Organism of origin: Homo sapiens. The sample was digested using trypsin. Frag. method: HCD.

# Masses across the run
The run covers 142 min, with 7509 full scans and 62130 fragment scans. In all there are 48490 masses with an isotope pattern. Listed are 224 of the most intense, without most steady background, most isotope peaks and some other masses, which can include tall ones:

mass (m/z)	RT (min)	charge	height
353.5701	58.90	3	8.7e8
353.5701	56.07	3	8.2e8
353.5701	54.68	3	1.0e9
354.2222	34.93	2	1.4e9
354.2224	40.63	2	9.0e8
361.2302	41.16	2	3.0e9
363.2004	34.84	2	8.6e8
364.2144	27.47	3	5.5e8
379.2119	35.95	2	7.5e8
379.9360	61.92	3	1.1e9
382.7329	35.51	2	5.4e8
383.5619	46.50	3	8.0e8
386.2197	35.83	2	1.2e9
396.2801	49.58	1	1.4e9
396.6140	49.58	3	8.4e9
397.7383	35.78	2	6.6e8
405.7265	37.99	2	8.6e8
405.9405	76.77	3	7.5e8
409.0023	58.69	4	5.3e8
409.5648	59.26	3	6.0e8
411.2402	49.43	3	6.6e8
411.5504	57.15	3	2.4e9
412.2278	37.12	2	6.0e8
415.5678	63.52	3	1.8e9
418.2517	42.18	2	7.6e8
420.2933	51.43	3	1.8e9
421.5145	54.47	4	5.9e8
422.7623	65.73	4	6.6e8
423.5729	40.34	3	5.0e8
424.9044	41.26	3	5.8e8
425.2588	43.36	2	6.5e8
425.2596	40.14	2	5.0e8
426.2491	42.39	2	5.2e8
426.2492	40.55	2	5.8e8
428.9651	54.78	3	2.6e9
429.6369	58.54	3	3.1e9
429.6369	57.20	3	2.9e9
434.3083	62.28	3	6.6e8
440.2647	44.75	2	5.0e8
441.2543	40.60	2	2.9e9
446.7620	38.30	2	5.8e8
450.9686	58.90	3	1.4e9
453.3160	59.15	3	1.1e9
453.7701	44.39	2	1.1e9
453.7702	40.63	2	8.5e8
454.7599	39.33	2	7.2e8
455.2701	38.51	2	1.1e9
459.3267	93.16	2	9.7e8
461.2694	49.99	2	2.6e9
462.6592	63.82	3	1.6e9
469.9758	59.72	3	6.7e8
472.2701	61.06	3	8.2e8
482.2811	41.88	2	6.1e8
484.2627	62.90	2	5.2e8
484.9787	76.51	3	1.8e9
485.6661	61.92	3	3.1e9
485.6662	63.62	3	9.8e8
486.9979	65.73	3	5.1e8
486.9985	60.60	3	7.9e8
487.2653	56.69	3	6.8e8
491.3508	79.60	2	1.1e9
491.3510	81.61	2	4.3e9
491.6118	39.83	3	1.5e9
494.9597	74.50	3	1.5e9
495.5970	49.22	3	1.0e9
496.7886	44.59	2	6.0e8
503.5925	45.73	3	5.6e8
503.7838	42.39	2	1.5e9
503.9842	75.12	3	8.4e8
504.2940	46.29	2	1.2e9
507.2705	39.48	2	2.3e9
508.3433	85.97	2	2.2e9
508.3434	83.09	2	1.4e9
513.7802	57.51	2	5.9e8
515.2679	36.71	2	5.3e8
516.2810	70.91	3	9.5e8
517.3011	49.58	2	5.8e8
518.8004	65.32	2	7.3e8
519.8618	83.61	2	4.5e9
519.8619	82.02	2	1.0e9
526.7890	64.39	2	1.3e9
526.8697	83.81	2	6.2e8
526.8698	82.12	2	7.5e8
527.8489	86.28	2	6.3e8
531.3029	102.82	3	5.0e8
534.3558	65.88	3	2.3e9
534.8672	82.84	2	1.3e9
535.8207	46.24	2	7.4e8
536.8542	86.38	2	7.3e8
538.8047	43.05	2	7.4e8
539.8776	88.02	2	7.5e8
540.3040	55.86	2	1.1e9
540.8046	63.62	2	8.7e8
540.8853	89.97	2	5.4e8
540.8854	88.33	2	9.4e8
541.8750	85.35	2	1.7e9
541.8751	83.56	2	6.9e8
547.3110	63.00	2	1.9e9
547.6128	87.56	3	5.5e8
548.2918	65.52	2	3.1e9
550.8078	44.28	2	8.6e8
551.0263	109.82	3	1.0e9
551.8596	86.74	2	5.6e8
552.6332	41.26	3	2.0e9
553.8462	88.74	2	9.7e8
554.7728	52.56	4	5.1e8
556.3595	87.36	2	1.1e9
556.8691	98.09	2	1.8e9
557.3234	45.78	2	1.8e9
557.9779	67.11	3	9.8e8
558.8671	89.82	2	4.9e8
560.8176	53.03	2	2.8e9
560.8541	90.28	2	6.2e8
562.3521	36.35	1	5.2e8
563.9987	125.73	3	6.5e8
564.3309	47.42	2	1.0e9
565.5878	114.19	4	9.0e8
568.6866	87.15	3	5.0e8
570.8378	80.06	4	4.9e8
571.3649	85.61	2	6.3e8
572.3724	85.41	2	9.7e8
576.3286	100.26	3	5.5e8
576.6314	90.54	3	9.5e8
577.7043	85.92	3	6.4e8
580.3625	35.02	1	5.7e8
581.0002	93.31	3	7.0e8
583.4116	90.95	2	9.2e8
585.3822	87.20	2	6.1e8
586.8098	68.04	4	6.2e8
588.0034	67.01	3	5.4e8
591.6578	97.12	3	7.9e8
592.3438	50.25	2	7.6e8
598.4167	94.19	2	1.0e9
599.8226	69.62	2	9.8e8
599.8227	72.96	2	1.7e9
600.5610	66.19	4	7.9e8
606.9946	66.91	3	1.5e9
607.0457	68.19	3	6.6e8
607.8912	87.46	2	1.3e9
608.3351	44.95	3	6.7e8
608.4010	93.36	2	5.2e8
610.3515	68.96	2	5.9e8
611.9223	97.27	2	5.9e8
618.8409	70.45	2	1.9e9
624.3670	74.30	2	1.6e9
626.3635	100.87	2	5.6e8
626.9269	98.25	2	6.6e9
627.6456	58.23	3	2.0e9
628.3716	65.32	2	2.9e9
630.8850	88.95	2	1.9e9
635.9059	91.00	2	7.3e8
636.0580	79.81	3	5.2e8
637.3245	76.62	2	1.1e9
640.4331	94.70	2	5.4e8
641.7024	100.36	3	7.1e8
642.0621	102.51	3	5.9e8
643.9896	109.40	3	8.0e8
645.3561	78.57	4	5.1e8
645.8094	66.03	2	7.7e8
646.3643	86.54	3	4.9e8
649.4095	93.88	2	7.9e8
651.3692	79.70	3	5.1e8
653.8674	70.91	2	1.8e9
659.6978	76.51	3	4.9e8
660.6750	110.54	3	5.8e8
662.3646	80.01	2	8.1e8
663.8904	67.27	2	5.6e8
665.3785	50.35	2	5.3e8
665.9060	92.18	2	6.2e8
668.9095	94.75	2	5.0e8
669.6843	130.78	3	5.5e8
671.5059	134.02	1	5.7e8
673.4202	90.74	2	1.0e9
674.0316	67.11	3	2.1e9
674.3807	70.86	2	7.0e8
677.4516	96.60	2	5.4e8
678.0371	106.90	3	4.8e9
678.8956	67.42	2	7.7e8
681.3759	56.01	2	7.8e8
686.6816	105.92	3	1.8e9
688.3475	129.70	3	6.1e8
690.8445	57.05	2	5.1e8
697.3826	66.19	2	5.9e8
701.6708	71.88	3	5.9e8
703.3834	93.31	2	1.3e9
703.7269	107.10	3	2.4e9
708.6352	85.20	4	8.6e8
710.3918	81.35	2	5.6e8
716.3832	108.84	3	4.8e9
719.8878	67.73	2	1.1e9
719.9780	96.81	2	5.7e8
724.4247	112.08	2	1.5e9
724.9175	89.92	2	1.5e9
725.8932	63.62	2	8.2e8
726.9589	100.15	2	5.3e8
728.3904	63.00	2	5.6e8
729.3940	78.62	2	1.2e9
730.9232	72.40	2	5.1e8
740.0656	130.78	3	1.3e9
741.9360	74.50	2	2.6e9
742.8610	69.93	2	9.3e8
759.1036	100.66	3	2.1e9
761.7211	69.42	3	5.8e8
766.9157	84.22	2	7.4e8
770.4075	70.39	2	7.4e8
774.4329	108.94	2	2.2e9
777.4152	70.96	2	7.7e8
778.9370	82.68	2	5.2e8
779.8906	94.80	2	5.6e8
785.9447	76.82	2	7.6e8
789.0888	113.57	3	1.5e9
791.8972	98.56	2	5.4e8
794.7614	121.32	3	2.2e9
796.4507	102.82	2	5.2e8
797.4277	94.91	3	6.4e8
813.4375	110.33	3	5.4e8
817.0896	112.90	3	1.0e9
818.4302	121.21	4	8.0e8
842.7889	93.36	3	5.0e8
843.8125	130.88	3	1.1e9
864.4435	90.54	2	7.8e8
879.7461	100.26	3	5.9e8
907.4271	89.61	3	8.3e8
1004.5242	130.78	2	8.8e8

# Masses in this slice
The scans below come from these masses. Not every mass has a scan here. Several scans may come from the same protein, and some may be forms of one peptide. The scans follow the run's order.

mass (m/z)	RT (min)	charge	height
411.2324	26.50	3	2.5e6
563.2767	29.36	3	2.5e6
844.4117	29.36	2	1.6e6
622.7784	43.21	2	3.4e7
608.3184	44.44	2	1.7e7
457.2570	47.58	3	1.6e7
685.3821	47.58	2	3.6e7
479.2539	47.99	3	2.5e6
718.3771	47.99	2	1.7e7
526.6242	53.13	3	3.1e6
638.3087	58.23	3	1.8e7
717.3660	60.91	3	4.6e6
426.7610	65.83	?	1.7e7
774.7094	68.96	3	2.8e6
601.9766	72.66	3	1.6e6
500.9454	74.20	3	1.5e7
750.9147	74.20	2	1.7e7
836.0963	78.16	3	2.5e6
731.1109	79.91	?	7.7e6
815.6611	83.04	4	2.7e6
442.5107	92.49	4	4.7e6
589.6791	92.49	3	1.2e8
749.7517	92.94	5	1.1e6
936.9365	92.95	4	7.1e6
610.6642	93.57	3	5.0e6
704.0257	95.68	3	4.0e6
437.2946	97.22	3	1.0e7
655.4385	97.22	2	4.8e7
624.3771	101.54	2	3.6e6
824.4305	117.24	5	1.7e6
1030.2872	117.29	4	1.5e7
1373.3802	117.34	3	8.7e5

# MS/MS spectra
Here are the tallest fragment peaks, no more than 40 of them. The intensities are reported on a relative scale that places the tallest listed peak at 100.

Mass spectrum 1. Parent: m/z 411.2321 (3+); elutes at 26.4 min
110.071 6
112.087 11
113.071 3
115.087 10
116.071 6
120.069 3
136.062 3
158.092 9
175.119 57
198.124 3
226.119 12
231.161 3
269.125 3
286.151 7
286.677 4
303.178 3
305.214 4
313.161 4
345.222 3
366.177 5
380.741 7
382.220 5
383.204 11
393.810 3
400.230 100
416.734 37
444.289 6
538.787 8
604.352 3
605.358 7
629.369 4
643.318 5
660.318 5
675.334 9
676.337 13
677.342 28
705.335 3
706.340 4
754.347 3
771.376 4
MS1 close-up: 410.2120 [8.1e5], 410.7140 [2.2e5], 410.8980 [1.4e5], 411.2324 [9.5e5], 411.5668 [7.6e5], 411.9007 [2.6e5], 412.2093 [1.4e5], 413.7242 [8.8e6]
Peak labels: 175.119 [y1+], 303.178 [y2+], 400.230 [y3+], 643.318 [y6+], 771.376 [y7+], 231.161 [b1++], 416.734 [b5++], 158.092 [y1-NH3+], 286.151 [y2-NH3+], 382.220 [y3-H2O+], 383.204 [y3-NH3+], 754.347 [y7-NH3+], 286.677 [b2-NH3++], 629.369 [b3-NH3+], 198.124 [int(PQ-CO)], 226.119 [int(PQ)], 112.087 [immonium R-NH3], 305.214 [cleaved tag]
Best candidate: [TMTpro]-RQGADPQR, probability 0.99

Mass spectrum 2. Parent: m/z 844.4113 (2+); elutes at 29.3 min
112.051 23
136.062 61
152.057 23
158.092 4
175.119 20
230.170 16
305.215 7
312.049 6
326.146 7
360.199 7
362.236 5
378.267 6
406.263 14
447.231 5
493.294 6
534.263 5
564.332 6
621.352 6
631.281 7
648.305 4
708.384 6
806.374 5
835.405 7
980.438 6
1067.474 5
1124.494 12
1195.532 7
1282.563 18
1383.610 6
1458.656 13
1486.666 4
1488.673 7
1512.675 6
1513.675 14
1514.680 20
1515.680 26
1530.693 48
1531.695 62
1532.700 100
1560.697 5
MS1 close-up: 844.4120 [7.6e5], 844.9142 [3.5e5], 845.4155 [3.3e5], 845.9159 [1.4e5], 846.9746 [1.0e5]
Peak labels: 175.119 [y1+], 360.199 [y3+], 447.231 [y4+], 534.263 [y5+], 648.305 [y6+], 806.374 [y8+], 980.438 [y10+], 1067.474 [y11+], 1124.494 [y12+], 1195.532 [y13+], 1282.563 [y14+], 406.263 [b1+], 493.294 [b2+], 564.332 [b3+], 621.352 [b4+], 708.384 [b5+], 158.092 [y1-NH3+], 631.281 [y6-NH3+], 378.267 [a1+], 835.405 [precursor-H2O++], 305.215 [cleaved tag]
Best candidate: [TMTpro]-TSAGSSSGTNSSGQR, probability 0.99

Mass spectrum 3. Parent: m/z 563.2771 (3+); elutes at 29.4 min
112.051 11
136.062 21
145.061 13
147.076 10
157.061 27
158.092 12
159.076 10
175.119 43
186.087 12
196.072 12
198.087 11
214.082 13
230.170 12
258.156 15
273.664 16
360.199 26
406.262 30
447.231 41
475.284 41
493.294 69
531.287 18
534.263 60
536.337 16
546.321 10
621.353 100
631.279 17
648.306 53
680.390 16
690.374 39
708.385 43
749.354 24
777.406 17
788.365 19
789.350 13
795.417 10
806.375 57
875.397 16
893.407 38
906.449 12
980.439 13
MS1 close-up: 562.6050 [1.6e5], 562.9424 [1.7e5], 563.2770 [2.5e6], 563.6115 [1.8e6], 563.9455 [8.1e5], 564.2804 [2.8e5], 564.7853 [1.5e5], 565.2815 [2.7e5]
The same neutral mass as scan 2, at another charge and at about the same time. Recurring here: that scan's b5+, y1+, y3+, y4+, y5+, y6+, y8+ and y10+.
Peak labels: 175.119 [y1+], 360.199 [y3+], 447.231 [y4+], 534.263 [y5+], 648.306 [y6+], 749.354 [y7+], 806.375 [y8+], 893.407 [y9+], 980.439 [y10+], 406.262 [b1+], 493.294 [b2+], 621.353 [b4+], 708.385 [b5+], 795.417 [b6+], 158.092 [y1-NH3+], 631.279 [y6-NH3+], 788.365 [y8-H2O+], 789.350 [y8-NH3+], 875.397 [y9-H2O+], 475.284 [b2-H2O+], 546.321 [b3-H2O+], 690.374 [b5-H2O+], 777.406 [b6-H2O+], 536.337 [a3+], 680.390 [a5+], 145.061 [int(GS)], 159.076 [int(SA)], 186.087 [int(GQ)]
Best candidate: [TMTpro]-TSAGSSSGTNSSGQR, probability 0.99

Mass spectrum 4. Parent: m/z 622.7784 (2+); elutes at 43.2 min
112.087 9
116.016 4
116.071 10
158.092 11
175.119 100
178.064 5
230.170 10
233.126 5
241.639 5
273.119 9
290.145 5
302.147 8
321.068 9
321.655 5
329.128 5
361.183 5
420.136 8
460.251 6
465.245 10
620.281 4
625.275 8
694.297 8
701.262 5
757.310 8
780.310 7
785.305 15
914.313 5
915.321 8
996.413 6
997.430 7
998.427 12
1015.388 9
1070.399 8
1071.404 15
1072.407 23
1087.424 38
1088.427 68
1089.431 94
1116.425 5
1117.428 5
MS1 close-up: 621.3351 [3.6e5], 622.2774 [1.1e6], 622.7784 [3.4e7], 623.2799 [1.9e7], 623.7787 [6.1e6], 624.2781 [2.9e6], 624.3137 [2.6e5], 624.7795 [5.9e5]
Peak labels: 175.119 [y1+], 290.145 [y2+], 361.183 [y3+], 460.251 [y4+], 620.281 [y5+], 780.310 [y6+], 465.245 [b1+], 625.275 [b2+], 785.305 [b3+], 158.092 [y1-NH3+], 273.119 [y2-NH3+], 757.310 [a3+], 420.136 [int(C[Carbamidomethyl]C[Carbamidomethyl]V)], 112.087 [immonium R-NH3]
Best candidate: [TMTpro]-C[Carbamidomethyl]C[Carbamidomethyl]C[Carbamidomethyl]VADR, probability 0.99

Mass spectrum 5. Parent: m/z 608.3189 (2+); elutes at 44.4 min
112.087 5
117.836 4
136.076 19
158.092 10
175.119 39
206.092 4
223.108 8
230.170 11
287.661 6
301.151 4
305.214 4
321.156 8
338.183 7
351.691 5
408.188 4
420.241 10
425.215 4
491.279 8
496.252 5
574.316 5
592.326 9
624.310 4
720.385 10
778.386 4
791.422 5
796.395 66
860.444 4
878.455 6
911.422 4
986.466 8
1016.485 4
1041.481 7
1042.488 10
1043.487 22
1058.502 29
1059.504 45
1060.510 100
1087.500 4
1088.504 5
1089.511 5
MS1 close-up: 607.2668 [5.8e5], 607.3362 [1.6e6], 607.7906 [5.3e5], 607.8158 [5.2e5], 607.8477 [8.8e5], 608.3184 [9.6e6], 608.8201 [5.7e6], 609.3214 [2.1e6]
Peak labels: 175.119 [y1+], 338.183 [y2+], 425.215 [y3+], 496.252 [y4+], 624.310 [y5+], 796.395 [y7+], 420.241 [b1+], 491.279 [b2+], 592.326 [b3+], 720.385 [b4+], 791.422 [b5+], 878.455 [b6+], 158.092 [y1-NH3+], 321.156 [y2-NH3+], 408.188 [y3-NH3+], 778.386 [y7-H2O+], 574.316 [b3-H2O+], 860.444 [b6-H2O+], 301.151 [int(ATQ)], 112.087 [immonium R-NH3], 136.076 [immonium Y], 305.214 [cleaved tag]
Best candidate: [TMTpro]-DATQASYR, probability 0.99

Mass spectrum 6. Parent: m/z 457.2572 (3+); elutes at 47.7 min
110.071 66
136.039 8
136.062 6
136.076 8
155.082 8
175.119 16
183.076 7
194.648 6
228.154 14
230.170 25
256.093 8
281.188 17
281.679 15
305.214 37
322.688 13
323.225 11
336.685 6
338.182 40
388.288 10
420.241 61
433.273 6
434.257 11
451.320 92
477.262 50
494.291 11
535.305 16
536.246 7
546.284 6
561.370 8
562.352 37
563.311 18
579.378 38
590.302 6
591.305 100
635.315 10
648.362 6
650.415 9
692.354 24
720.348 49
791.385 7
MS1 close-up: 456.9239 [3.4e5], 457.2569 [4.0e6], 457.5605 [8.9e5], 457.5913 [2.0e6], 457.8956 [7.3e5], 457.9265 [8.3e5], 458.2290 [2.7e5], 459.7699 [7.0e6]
Peak labels: 451.320 [y1+], 579.378 [y2+], 650.415 [y3+], 420.241 [b1+], 477.262 [b2+], 591.305 [b3+], 720.348 [b4+], 791.385 [b5+], 561.370 [y2-H2O+], 562.352 [y2-NH3+], 281.679 [y2-NH3++], 563.311 [a3+], 692.354 [a4+], 305.214 [cleaved tag]
Best candidate: [TMTpro]-N[Deamidated]GNEAQK[TMTpro], probability 0.99

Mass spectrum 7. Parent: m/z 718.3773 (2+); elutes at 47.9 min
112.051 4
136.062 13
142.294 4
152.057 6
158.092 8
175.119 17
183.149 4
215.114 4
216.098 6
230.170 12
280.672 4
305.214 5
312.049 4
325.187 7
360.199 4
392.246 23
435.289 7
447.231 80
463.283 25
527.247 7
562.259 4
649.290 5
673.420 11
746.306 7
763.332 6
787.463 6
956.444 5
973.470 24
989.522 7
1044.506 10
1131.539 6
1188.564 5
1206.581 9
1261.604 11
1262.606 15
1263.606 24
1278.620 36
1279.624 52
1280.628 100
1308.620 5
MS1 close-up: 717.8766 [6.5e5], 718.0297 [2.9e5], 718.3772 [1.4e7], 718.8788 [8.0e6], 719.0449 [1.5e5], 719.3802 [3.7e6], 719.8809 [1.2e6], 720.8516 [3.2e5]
Peak labels: 175.119 [y1+], 360.199 [y3+], 447.231 [y4+], 562.259 [y5+], 649.290 [y6+], 763.332 [y7+], 973.470 [y9+], 1044.506 [y10+], 392.246 [b1+], 463.283 [b2+], 673.420 [b4+], 787.463 [b5+], 989.522 [b7+], 158.092 [y1-NH3+], 215.114 [y2-NH3+], 746.306 [y7-NH3+], 956.444 [y9-NH3+], 435.289 [a2+], 216.098 [int(SQ)], 325.187 [int(PIN)], 527.247 [int(PINSD)], 305.214 [cleaved tag]
Best candidate: [TMTpro]-SAPINSDSQGR, probability 0.99

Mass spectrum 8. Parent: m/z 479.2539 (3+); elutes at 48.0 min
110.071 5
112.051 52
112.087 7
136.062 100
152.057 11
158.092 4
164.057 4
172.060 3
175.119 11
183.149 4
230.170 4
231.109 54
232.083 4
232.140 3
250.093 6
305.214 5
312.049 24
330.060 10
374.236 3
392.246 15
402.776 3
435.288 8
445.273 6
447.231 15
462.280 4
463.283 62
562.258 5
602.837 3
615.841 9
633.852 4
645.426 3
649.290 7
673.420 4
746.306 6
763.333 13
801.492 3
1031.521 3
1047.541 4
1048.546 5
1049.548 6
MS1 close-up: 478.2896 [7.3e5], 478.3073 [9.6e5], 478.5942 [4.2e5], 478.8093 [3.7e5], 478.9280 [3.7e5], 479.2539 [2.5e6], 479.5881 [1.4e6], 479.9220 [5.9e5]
Same neutral mass as scan 7, at another charge and at about the same time. Shared peaks include scan 7's b1+, b2+, b4+, y1+, y4+, y5+, y6+ and y7+.
Peak labels: 175.119 [y1+], 232.140 [y2+], 447.231 [y4+], 562.258 [y5+], 649.290 [y6+], 763.333 [y7+], 392.246 [b1+], 463.283 [b2+], 673.420 [b4+], 158.092 [y1-NH3+], 746.306 [y7-NH3+], 445.273 [b2-H2O+], 435.288 [a2+], 645.426 [a4+], 112.087 [immonium R-NH3], 305.214 [cleaved tag]
Best candidate: [TMTpro]-SAPINSDSQGR, probability 0.99

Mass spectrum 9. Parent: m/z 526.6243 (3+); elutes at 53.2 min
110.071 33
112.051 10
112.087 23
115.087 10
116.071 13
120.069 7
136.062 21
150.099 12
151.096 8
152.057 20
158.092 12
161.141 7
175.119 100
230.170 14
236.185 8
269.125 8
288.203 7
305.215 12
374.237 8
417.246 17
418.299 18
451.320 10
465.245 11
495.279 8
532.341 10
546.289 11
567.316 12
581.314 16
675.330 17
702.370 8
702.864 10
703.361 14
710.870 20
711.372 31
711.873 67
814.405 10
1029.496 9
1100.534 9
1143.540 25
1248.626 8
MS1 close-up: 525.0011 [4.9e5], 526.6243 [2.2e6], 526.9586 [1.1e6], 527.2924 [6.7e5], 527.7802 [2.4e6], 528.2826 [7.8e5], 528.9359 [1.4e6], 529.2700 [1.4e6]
Peak labels: 175.119 [y1+], 417.246 [y3+], 546.289 [y4+], 675.330 [y5+], 418.299 [b1+], 532.341 [b2+], 581.314 [b7++], 702.370 [b9++], 158.092 [y1-NH3+], 814.405 [y6-NH3+], 1029.496 [y8-NH3+], 1143.540 [y9-NH3+], 112.087 [immonium R-NH3], 305.215 [cleaved tag]
Best candidate: [TMTpro]-INSQREEIER, probability 0.99

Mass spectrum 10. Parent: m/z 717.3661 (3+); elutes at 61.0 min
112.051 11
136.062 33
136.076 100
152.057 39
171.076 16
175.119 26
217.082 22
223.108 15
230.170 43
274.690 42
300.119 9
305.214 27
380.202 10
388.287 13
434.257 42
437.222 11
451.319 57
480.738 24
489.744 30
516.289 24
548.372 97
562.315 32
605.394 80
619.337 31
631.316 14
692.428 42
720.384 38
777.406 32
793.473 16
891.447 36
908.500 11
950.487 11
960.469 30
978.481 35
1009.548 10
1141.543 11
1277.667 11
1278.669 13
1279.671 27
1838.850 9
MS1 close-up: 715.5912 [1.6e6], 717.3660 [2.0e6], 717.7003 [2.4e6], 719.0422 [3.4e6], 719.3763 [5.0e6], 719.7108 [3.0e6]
Peak labels: 451.319 [y1+], 548.372 [y2+], 274.690 [y2++], 605.394 [y3+], 692.428 [y4+], 793.473 [y5+], 908.500 [y6+], 1009.548 [y7+], 434.257 [b1+], 562.315 [b2+], 619.337 [b3+], 720.384 [b4+], 777.406 [b5+], 891.447 [b6+], 978.481 [b7+], 1141.543 [b8+], 960.469 [b7-H2O+], 950.487 [a7+], 217.082 [int(TD)], 136.076 [immonium Y], 305.214 [cleaved tag]
Best candidate: [TMTpro]-EQGTGNSYTDTSGPK[TMTpro], probability 0.99

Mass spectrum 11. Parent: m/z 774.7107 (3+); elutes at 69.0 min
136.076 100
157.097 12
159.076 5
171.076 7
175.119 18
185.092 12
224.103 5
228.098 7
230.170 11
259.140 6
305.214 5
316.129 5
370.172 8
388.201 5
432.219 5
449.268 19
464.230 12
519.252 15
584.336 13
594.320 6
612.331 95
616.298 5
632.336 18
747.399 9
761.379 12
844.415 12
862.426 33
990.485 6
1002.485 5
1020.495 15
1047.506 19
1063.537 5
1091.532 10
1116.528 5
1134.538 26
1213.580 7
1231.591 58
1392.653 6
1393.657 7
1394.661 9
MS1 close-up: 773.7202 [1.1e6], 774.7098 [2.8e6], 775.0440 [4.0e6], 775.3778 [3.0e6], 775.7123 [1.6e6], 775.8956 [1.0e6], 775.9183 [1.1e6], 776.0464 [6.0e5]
Peak labels: 175.119 [y1+], 432.219 [y3+], 519.252 [y4+], 632.336 [y5+], 761.379 [y6+], 990.485 [y8+], 1047.506 [y9+], 1134.538 [y10+], 1231.591 [y11+], 616.298 [y11++], 449.268 [b2+], 612.331 [b3+], 862.426 [b5+], 1020.495 [b7+], 1091.532 [b8+], 1116.528 [y10-H2O+], 1213.580 [y11-H2O+], 594.320 [b3-H2O+], 844.415 [b5-H2O+], 1002.485 [b7-H2O+], 584.336 [a3+], 1063.537 [a8+], 157.097 [int(PS-CO)], 159.076 [int(TG)], 185.092 [int(PS)], 370.172 [int(PSGQ)], 136.076 [immonium Y], 305.214 [cleaved tag]
Best candidate: [TMTpro]-GSYYSTGAPSGQTELSQER, probability 0.99

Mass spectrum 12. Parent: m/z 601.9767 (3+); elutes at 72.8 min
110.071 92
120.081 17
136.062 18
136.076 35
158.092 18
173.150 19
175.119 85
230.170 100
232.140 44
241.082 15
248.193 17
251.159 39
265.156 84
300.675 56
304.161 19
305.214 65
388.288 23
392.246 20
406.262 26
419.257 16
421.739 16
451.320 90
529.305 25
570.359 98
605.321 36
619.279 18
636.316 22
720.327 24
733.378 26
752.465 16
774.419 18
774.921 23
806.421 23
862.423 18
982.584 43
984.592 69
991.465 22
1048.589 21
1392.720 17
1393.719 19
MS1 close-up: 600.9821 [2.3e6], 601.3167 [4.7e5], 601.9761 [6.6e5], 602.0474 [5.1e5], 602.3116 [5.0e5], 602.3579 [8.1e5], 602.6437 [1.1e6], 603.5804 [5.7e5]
Peak labels: 175.119 [y1+], 232.140 [y2+], 619.279 [y6+], 720.327 [y7+], 392.246 [b1+], 529.305 [b2+], 265.156 [b2++], 300.675 [b3++], 421.739 [b5++], 158.092 [y1-NH3+], 110.071 [immonium H], 305.214 [cleaved tag]
Best candidate: [TMTpro]-SHALEELTSANDGR, probability 0.99

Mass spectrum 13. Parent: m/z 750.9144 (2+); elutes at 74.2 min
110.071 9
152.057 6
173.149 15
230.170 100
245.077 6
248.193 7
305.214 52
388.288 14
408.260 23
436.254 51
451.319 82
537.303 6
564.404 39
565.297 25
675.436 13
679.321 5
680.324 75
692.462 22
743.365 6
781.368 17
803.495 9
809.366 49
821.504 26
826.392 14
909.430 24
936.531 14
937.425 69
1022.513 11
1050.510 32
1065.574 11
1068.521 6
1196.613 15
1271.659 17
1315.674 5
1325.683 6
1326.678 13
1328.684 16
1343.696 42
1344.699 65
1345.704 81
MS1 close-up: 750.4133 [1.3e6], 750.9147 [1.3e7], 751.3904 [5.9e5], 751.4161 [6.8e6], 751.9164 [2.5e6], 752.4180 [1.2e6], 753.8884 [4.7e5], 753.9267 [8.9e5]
Peak labels: 451.319 [y1+], 564.404 [y2+], 692.462 [y3+], 821.504 [y4+], 936.531 [y5+], 1065.574 [y6+], 436.254 [b1+], 565.297 [b2+], 680.324 [b3+], 809.366 [b4+], 937.425 [b5+], 1050.510 [b6+], 675.436 [y3-NH3+], 803.495 [y4-H2O+], 408.260 [a1+], 537.303 [a2+], 781.368 [a4+], 909.430 [a5+], 1022.513 [a6+], 245.077 [int(ED)], 305.214 [cleaved tag]
Best candidate: [TMTpro]-MEDEQLK[TMTpro], probability 0.99

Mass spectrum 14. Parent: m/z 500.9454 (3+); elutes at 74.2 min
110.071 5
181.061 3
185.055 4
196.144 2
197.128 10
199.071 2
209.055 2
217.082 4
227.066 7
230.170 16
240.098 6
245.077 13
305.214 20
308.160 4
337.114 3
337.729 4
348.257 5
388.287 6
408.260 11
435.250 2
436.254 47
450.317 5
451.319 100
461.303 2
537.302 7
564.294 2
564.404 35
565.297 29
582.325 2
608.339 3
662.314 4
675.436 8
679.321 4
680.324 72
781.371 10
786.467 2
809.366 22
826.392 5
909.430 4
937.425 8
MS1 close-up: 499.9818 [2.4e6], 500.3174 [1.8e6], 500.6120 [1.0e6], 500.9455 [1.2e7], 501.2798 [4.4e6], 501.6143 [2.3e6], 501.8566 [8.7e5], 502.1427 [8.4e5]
Same neutral mass as scan 13, in a different charge state and at about the same time. The peaks in common include that scan's b1+, b2+, b3+, b4+, b5+, y1+ and y2+.
Peak labels: 451.319 [y1+], 564.404 [y2+], 436.254 [b1+], 565.297 [b2+], 680.324 [b3+], 809.366 [b4+], 937.425 [b5+], 675.436 [y3-NH3+], 662.314 [b3-H2O+], 408.260 [a1+], 537.302 [a2+], 781.371 [a4+], 909.430 [a5+], 217.082 [int(ED-CO)], 227.066 [int(ED-H2O)], 245.077 [int(ED)], 305.214 [cleaved tag]
Best candidate: [TMTpro]-MEDEQLK[TMTpro], probability 0.99

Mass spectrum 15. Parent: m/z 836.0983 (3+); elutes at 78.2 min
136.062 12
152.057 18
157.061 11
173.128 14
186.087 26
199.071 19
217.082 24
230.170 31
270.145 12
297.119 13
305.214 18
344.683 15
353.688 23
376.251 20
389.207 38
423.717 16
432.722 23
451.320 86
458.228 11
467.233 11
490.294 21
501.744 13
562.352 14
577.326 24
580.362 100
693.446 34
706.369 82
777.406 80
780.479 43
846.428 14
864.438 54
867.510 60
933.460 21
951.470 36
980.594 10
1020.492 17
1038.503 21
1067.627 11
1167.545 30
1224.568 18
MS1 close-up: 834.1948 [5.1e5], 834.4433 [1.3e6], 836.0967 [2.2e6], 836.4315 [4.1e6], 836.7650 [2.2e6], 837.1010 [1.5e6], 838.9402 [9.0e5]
Peak labels: 451.320 [y1+], 580.362 [y2+], 693.446 [y3+], 780.479 [y4+], 867.510 [y5+], 980.594 [y6+], 1067.627 [y7+], 376.251 [b1+], 490.294 [b2+], 577.326 [b3+], 706.369 [b4+], 777.406 [b5+], 864.438 [b6+], 951.470 [b7+], 1038.503 [b8+], 1167.545 [b9+], 1224.568 [b10+], 562.352 [y2-H2O+], 846.428 [b6-H2O+], 933.460 [b7-H2O+], 1020.492 [b8-H2O+], 186.087 [int(GQ)], 199.071 [int(SE-H2O)], 217.082 [int(SE)], 305.214 [cleaved tag]
Best candidate: [TMTpro]-ANSEASSSEGQSSLSSLEK[TMTpro], probability 0.99

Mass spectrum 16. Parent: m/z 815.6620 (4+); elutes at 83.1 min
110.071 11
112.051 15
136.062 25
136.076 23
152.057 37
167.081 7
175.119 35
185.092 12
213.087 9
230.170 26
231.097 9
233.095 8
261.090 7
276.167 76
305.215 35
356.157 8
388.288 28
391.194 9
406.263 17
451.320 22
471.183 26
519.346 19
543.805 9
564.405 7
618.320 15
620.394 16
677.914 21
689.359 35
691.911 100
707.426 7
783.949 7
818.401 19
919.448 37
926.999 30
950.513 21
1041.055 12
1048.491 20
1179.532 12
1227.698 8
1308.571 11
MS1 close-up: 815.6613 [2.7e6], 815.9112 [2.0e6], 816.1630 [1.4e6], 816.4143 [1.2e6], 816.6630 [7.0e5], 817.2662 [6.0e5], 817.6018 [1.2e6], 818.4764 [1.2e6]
Peak labels: 175.119 [y1+], 276.167 [y2+], 391.194 [y3+], 618.320 [y5+], 689.359 [y6+], 818.401 [y7+], 919.448 [y8+], 1048.491 [y9+], 1179.532 [y10+], 1308.571 [y11+], 406.263 [b1+], 519.346 [b2+], 620.394 [b3+], 707.426 [b4+], 950.513 [b6+], 691.911 [b7++], 783.949 [b9++], 926.999 [b12++], 1041.055 [b14++], 167.081 [int(PS-H2O)], 185.092 [int(PS)], 213.087 [int(ET-H2O)], 231.097 [int(ET)], 233.095 [int(EM-CO)], 261.090 [int(EM)], 356.157 [int(PSGN)], 471.183 [int(PSGND)], 305.215 [cleaved tag]
Best candidate: [TMTpro]-TITSQDK[TMTpro]PSGNDVEMETEANLDTR, probability 0.99

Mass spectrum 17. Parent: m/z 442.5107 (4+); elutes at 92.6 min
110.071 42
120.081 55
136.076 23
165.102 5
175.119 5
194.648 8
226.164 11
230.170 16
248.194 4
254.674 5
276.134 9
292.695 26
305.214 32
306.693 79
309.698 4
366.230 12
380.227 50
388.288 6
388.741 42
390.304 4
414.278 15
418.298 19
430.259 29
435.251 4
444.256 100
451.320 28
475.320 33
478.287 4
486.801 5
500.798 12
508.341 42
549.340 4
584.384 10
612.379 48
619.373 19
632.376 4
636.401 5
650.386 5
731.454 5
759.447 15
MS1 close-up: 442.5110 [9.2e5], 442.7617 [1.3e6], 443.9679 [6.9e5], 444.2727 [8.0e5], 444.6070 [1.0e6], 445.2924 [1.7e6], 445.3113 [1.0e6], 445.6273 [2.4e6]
Peak labels: 451.320 [y1+], 226.164 [y1++], 508.341 [y2+], 254.674 [y2++], 636.401 [y3+], 418.298 [b1+], 475.320 [b2+], 612.379 [b3+], 306.693 [b3++], 759.447 [b4+], 380.227 [b4++], 444.256 [b5++], 500.798 [b6++], 619.373 [y3-NH3+], 435.251 [b5-H2O++], 390.304 [a1+], 584.384 [a3+], 731.454 [a4+], 276.134 [int(FQ)], 110.071 [immonium H], 120.081 [immonium F], 305.214 [cleaved tag]
Best candidate: [TMTpro]-IGHFQLMQGK[TMTpro], probability 0.99

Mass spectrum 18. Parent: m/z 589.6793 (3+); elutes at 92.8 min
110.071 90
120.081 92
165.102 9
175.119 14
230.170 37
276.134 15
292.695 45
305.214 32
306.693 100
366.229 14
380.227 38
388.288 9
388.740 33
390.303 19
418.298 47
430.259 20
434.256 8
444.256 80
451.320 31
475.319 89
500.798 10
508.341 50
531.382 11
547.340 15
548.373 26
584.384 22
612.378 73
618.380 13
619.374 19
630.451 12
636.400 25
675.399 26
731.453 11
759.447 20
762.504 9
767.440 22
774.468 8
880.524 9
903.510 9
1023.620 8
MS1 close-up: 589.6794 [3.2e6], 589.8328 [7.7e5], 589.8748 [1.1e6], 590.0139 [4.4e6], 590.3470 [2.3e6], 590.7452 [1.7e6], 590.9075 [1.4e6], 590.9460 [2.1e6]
Same neutral mass as scan 17, in a different charge state and at about the same time. Recurring here: that scan's b3++, b4+, b4++, b5++, b6++, y1+, y2+ and y3+.
Peak labels: 451.320 [y1+], 508.341 [y2+], 636.400 [y3+], 767.440 [y4+], 880.524 [y5+], 418.298 [b1+], 475.319 [b2+], 612.378 [b3+], 306.693 [b3++], 759.447 [b4+], 380.227 [b4++], 444.256 [b5++], 500.798 [b6++], 619.374 [y3-NH3+], 390.303 [a1+], 584.384 [a3+], 731.453 [a4+], 276.134 [int(FQ)], 110.071 [immonium H], 120.081 [immonium F], 305.214 [cleaved tag]
Best candidate: [TMTpro]-IGHFQLMQGK[TMTpro], probability 0.99

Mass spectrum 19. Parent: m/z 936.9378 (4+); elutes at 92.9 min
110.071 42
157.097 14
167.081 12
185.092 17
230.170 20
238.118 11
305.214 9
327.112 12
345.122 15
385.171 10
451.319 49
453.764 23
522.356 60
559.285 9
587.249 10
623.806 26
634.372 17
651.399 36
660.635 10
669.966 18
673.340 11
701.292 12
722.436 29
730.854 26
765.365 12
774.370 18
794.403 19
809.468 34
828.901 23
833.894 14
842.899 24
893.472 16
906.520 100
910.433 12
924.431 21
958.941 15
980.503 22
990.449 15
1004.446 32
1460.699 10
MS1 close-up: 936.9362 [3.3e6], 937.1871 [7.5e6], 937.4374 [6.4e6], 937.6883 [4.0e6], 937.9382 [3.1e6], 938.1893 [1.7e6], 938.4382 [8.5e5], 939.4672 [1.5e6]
Peak labels: 451.319 [y1+], 522.356 [y2+], 651.399 [y3+], 722.436 [y4+], 809.468 [y5+], 906.520 [y6+], 453.764 [y6++], 634.372 [b3+], 794.403 [b4+], 893.472 [b5+], 980.503 [b6+], 559.285 [b7++], 623.806 [b8++], 673.340 [b9++], 1460.699 [b10+], 730.854 [b10++], 774.370 [b11++], 842.899 [b12++], 924.431 [b13++], 1004.446 [b14++], 669.966 [b14+++], 765.365 [b11-H2O++], 833.894 [b12-H2O++], 157.097 [int(PS-CO)], 167.081 [int(PS-H2O)], 185.092 [int(PS)], 327.112 [int(C[Carbamidomethyl]PS-H2O)], 345.122 [int(C[Carbamidomethyl]PS)], 385.171 [int(PSAE)], 587.249 [int(PSC[Carbamidomethyl]LE)], 701.292 [int(PSC[Carbamidomethyl]LEN)], 110.071 [immonium H], 305.214 [cleaved tag]
Best candidate: [TMTpro]-SLEC[Carbamidomethyl]VSHEVDSHYC[Carbamidomethyl]PSC[Carbamidomethyl]LENMPSAEAK[TMTpro], probability 0.99

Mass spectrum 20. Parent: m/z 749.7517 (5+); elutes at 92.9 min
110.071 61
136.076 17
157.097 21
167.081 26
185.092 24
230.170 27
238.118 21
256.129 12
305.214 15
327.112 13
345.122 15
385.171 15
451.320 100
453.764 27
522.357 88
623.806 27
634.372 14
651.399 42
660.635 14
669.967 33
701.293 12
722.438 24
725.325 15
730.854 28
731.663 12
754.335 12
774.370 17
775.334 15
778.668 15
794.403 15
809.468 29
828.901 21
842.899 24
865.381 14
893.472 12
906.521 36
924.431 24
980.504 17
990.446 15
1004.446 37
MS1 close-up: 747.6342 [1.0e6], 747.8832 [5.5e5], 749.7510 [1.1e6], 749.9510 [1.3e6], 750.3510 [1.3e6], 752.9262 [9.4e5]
The same neutral mass as scan 19, in a different charge state and at about the same time. The peaks in common include that scan's b14+++, y1+, y2+, y3+, y4+, y5+, y6+ and y6++.
Peak labels: 451.320 [y1+], 522.357 [y2+], 651.399 [y3+], 722.438 [y4+], 809.468 [y5+], 906.521 [y6+], 453.764 [y6++], 634.372 [b3+], 794.403 [b4+], 893.472 [b5+], 980.504 [b6+], 623.806 [b8++], 730.854 [b10++], 774.370 [b11++], 842.899 [b12++], 924.431 [b13++], 1004.446 [b14++], 669.967 [b14+++], 865.381 [b19+++], 157.097 [int(PS-CO)], 167.081 [int(PS-H2O)], 185.092 [int(PS)], 238.118 [int(PSA-H2O)], 256.129 [int(PSA)], 327.112 [int(C[Carbamidomethyl]PS-H2O)], 345.122 [int(C[Carbamidomethyl]PS)], 385.171 [int(PSAE)], 701.293 [int(PSC[Carbamidomethyl]LEN)], 110.071 [immonium H], 136.076 [immonium Y], 305.214 [cleaved tag]
Best candidate: [TMTpro]-SLEC[Carbamidomethyl]VSHEVDSHYC[Carbamidomethyl]PSC[Carbamidomethyl]LENMPSAEAK[TMTpro], probability 0.99

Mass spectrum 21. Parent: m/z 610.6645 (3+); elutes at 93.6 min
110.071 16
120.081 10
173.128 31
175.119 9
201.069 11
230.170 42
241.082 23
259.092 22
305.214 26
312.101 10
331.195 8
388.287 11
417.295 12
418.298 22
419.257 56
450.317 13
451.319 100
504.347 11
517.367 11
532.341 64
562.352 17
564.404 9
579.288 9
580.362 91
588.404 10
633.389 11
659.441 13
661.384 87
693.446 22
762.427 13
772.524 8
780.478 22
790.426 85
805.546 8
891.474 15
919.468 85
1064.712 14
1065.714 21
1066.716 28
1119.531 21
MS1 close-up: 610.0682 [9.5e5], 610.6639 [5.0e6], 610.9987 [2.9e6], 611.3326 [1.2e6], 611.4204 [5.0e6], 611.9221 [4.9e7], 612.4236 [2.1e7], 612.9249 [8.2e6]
Peak labels: 451.319 [y1+], 580.362 [y2+], 693.446 [y3+], 780.478 [y4+], 419.257 [b1+], 532.341 [b2+], 661.384 [b3+], 790.426 [b4+], 919.468 [b5+], 562.352 [y2-H2O+], 1119.531 [b7-H2O+], 504.347 [a2+], 633.389 [a3+], 762.427 [a4+], 891.474 [a5+], 241.082 [int(EE-H2O)], 259.092 [int(EE)], 305.214 [cleaved tag]
Best candidate: [TMTpro]-NLEEEMSLEK[TMTpro], probability 0.99

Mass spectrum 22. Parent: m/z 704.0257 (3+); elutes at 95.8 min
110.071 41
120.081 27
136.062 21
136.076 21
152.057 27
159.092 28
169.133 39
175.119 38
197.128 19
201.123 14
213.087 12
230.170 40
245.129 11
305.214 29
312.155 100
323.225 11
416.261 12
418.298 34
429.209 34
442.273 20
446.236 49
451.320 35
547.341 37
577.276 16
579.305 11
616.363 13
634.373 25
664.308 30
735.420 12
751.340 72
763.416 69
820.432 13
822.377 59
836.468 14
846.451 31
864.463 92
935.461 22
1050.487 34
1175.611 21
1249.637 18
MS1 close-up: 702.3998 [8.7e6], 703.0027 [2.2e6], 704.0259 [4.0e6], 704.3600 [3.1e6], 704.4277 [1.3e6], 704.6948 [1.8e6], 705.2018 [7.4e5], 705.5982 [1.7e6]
Peak labels: 175.119 [y1+], 446.236 [y4+], 577.276 [y5+], 664.308 [y6+], 751.340 [y7+], 822.377 [y8+], 935.461 [y9+], 1050.487 [y10+], 418.298 [b1+], 547.341 [b2+], 634.373 [b3+], 763.416 [b4+], 864.463 [b5+], 1175.611 [b8+], 429.209 [y4-NH3+], 616.363 [b3-H2O+], 846.451 [b5-H2O+], 735.420 [a4+], 836.468 [a5+], 169.133 [int(PV-CO)], 197.128 [int(PV)], 312.155 [int(PVD)], 305.214 [cleaved tag]
Best candidate: [TMTpro]-IESETPVDLASSMPSSR, probability 0.99

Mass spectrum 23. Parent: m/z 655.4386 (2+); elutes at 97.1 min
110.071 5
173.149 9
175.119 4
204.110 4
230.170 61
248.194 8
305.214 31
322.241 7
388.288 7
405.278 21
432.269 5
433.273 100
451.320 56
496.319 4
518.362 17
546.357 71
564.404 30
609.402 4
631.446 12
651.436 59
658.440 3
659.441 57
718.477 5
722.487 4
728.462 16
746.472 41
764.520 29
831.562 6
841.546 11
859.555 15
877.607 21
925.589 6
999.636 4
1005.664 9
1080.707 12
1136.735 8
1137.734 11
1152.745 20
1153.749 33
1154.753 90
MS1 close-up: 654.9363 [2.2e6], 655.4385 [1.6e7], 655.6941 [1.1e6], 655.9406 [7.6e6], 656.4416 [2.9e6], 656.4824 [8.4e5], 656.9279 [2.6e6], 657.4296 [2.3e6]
Peak labels: 451.320 [y1+], 564.404 [y2+], 651.436 [y3+], 764.520 [y4+], 546.357 [b3+], 659.441 [b4+], 746.472 [b5+], 859.555 [b6+], 728.462 [b5-H2O+], 841.546 [b6-H2O+], 518.362 [a3+], 631.446 [a4+], 718.477 [a5+], 831.562 [a6+], 305.214 [cleaved tag]
Best candidate: [TMTpro]-LAGLSLK[TMTpro], probability 0.85

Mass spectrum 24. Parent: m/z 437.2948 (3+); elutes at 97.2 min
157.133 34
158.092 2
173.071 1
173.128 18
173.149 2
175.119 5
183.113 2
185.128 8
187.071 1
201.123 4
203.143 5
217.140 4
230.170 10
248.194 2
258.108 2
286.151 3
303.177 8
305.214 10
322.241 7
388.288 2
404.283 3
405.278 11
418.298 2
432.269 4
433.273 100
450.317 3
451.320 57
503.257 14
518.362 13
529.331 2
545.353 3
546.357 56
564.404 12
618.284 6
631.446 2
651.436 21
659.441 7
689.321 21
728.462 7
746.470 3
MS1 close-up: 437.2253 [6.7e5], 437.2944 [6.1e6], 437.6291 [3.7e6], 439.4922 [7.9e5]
The same neutral mass as scan 23, at another charge and at about the same time. The peaks in common include that scan's b3+, b4+, b5+, y1+, y2+ and y3+.
Peak labels: 451.320 [y1+], 564.404 [y2+], 651.436 [y3+], 418.298 [b1+], 546.357 [b3+], 659.441 [b4+], 746.470 [b5+], 728.462 [b5-H2O+], 518.362 [a3+], 631.446 [a4+], 305.214 [cleaved tag]
Best candidate: [TMTpro]-LAGLSLK[TMTpro], probability 0.99

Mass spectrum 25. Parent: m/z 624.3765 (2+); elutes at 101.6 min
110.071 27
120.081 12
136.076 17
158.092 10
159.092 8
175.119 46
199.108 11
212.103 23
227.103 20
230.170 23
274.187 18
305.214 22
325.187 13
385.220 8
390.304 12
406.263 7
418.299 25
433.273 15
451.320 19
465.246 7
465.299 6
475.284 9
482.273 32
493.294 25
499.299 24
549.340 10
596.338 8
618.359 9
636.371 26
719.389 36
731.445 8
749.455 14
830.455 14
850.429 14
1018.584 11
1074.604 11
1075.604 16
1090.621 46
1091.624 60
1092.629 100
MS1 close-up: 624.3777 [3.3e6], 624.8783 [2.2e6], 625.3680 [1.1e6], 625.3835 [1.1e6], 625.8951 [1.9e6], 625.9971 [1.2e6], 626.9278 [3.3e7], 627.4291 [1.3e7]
Peak labels: 175.119 [y1+], 499.299 [y4+], 830.455 [y7+], 418.299 [b1+], 549.340 [b2+], 636.371 [b3+], 749.455 [b4+], 158.092 [y1-NH3+], 385.220 [y3-NH3+], 482.273 [y4-NH3+], 618.359 [b3-H2O+], 731.445 [b4-H2O+], 390.304 [a1+], 325.187 [int(IPN)], 305.214 [cleaved tag]
Best candidate: [TMTpro]-IMSIPNLR, probability 0.99

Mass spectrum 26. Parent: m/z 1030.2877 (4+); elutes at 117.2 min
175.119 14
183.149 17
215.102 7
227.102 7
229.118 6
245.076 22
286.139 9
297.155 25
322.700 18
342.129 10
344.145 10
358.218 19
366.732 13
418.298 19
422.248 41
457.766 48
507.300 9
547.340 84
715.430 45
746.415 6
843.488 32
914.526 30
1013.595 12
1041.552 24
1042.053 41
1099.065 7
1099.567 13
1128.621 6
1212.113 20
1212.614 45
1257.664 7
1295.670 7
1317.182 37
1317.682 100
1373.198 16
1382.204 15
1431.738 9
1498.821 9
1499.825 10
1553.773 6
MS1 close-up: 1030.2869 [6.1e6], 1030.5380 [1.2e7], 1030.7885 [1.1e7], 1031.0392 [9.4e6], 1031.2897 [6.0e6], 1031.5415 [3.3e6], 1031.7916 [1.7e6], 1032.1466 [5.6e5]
Peak labels: 175.119 [y1+], 746.415 [y6+], 1498.821 [y13+], 1041.552 [y17++], 1099.065 [y18++], 1212.113 [y20++], 1317.182 [y22++], 418.298 [b1+], 547.340 [b2+], 715.430 [b4+], 843.488 [b5+], 914.526 [b6+], 1013.595 [b7+], 1128.621 [b8+], 1257.664 [b9+], 1373.198 [y23-NH3++], 215.102 [int(VD)], 227.102 [int(EP)], 229.118 [int(EV)], 245.076 [int(DE)], 286.139 [int(AVD)], 297.155 [int(PAQ)], 342.129 [int(PED)], 344.145 [int(VDE)], 1042.053 [y17++ 13C], 1099.567 [y18++ 13C], 1212.614 [y20++ 13C], 1317.682 [y22++ 13C], 1499.825 [y13+ 13C]
Best candidate: [TMTpro]-IEPAQAVDEVEPLPEDYYTRPVNLTEVTTLQQR, probability 0.90

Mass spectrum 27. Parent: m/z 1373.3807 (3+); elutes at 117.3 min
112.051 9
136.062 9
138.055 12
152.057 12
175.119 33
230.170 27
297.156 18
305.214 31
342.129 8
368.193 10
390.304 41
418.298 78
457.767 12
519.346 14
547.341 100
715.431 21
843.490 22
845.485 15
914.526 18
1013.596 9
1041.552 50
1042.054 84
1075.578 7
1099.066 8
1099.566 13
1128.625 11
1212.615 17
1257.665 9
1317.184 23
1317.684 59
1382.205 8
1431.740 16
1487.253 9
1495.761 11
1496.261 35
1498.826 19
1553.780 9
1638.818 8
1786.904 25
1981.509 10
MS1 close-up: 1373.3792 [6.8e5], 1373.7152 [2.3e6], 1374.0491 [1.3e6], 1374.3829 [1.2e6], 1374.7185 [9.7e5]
The same neutral mass as scan 26, at another charge and at about the same time. Shared peaks include scan 26's b7+, b8+, b9+, y1+, y13+, y17++, y18++ and y22++.
Peak labels: 175.119 [y1+], 845.485 [y7+], 1075.578 [y9+], 1498.826 [y13+], 1041.552 [y17++], 1099.066 [y18++], 1317.184 [y22++], 1495.761 [y25++], 418.298 [b1+], 547.341 [b2+], 715.431 [b4+], 843.490 [b5+], 914.526 [b6+], 1013.596 [b7+], 1128.625 [b8+], 1257.665 [b9+], 1487.253 [y25-NH3++], 390.304 [a1+], 519.346 [a2+], 297.156 [int(PAQ)], 342.129 [int(PED)], 368.193 [int(PAQA)], 305.214 [cleaved tag], 1042.054 [y17++ 13C], 1099.566 [y18++ 13C], 1317.684 [y22++ 13C], 1496.261 [y25++ 13C]
Best candidate: [TMTpro]-IEPAQAVDEVEPLPEDYYTRPVNLTEVTTLQQR, probability 0.90

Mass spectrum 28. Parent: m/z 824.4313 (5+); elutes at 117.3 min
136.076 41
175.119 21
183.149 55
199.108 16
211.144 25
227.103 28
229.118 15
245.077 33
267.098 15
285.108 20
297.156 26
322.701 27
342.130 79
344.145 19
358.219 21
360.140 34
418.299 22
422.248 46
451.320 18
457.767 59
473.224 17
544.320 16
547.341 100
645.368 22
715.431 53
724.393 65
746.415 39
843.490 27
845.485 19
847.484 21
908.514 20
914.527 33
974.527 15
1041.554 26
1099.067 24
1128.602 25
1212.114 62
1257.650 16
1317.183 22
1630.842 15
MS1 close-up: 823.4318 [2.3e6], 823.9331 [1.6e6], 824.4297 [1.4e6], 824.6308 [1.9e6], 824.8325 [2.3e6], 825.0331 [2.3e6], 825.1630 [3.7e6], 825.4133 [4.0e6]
Same neutral mass as scan 27, at another charge and at about the same time. Shared peaks include that scan's b4+, b5+, b6+, y1+, y7+, y17++, y18++ and y22++.
Peak labels: 175.119 [y1+], 544.320 [y4+], 645.368 [y5+], 746.415 [y6+], 845.485 [y7+], 974.527 [y8+], 1041.554 [y17++], 1099.067 [y18++], 1212.114 [y20++], 1317.183 [y22++], 418.299 [b1+], 547.341 [b2+], 715.431 [b4+], 843.490 [b5+], 914.527 [b6+], 183.149 [int(PL-CO)], 199.108 [int(EP-CO)], 211.144 [int(PL)], 227.103 [int(EP)], 229.118 [int(EV)], 245.077 [int(DE)], 297.156 [int(PAQ)], 342.130 [int(PED)], 344.145 [int(VDE)], 136.076 [immonium Y]
Best candidate: [TMTpro]-IEPAQAVDEVEPLPEDYYTRPVNLTEVTTLQQR, probability 0.99

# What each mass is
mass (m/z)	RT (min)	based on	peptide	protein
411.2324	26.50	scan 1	[TMTpro]-RQGADPQR	LLGL1
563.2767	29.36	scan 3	[TMTpro]-TSAGSSSGTNSSGQR	AFF4
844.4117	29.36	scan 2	[TMTpro]-TSAGSSSGTNSSGQR	AFF4
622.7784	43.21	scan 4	[TMTpro]-C[Carbamidomethyl]C[Carbamidomethyl]C[Carbamidomethyl]VADR	SDHA
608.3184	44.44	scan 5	[TMTpro]-DATQASYR	LLGL1
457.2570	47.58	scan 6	[TMTpro]-N[Deamidated]GNEAQK[TMTpro]	IVD
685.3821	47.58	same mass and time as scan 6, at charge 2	[TMTpro]-N[Deamidated]GNEAQK[TMTpro]	IVD
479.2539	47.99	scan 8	[TMTpro]-SAPINSDSQGR	PIP4K2B
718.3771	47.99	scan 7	[TMTpro]-SAPINSDSQGR	PIP4K2B
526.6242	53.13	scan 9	[TMTpro]-INSQREEIER	TLK2
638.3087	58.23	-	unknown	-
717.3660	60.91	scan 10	[TMTpro]-EQGTGNSYTDTSGPK[TMTpro]	AFF4
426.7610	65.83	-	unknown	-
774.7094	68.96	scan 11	[TMTpro]-GSYYSTGAPSGQTELSQER	AHDC1
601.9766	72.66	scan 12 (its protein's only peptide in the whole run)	[TMTpro]-SHALEELTSANDGR	DALRD3 (rests on one peptide)
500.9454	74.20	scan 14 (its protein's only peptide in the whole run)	[TMTpro]-MEDEQLK[TMTpro]	CCS (rests on one peptide)
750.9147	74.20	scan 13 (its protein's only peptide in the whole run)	[TMTpro]-MEDEQLK[TMTpro]	CCS (rests on one peptide)
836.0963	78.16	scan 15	[TMTpro]-ANSEASSSEGQSSLSSLEK[TMTpro]	AHDC1
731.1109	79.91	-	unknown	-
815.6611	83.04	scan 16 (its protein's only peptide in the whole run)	[TMTpro]-TITSQDK[TMTpro]PSGNDVEMETEANLDTR	TERF1 (rests on one peptide)
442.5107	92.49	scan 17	[TMTpro]-IGHFQLMQGK[TMTpro]	IVD
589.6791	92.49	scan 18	[TMTpro]-IGHFQLMQGK[TMTpro]	IVD
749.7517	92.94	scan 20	[TMTpro]-SLEC[Carbamidomethyl]VSHEVDSHYC[Carbamidomethyl]PSC[Carbamidomethyl]LENMPSAEAK[TMTpro]	DCTN4
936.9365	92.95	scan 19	[TMTpro]-SLEC[Carbamidomethyl]VSHEVDSHYC[Carbamidomethyl]PSC[Carbamidomethyl]LENMPSAEAK[TMTpro]	DCTN4
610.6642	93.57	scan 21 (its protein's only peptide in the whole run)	[TMTpro]-NLEEEMSLEK[TMTpro]	SYNJ1 (rests on one peptide)
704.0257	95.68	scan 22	[TMTpro]-IESETPVDLASSMPSSR	AFF4
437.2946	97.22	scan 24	[TMTpro]-LAGLSLK[TMTpro]	DCTN4 (or a close relative)
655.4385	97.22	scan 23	[TMTpro]-LAGLSLK[TMTpro]	DCTN4 (or a close relative)
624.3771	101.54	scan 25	[TMTpro]-IMSIPNLR	DCTN4
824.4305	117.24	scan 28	[TMTpro]-IEPAQAVDEVEPLPEDYYTRPVNLTEVTTLQQR	DCTN4
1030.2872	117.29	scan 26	[TMTpro]-IEPAQAVDEVEPLPEDYYTRPVNLTEVTTLQQR	DCTN4
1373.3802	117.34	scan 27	[TMTpro]-IEPAQAVDEVEPLPEDYYTRPVNLTEVTTLQQR	DCTN4

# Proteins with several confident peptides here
- Scans 1 and 5: 2 peptides of Lethal(2) giant larvae protein homolog 1 (LLGL1, Q15334). These scans cover residues 8-15 and 956-963 of its 1064 residues.
- Scans 2, 3, 10 and 22: 3 peptides of AF4/FMR2 family member 4 (AFF4, Q9UHB7). These scans cover residues 136-150, 508-522 and 584-600 of its 1163 residues.
- Scans 6, 17 and 18: 2 peptides of Isovaleryl-CoA dehydrogenase, mitochondrial (IVD, P26440). These scans cover residues 143-149 and 319-328 of its 426 residues.
- Scans 11 and 15: 2 peptides of Transcription factor Gibbin (AHDC1, Q5TGY3). These scans cover residues 814-832 and 1185-1203 of its 1603 residues.
- Scans 19, 20, 23, 24, 25, 26, 27 and 28: 4 peptides of Dynactin subunit 4 (DCTN4, Q9UJW0). These scans cover residues 38-64, 200-206, 216-248 and 311-318 of its 460 residues. 1 of the peptides could also come from a close relative.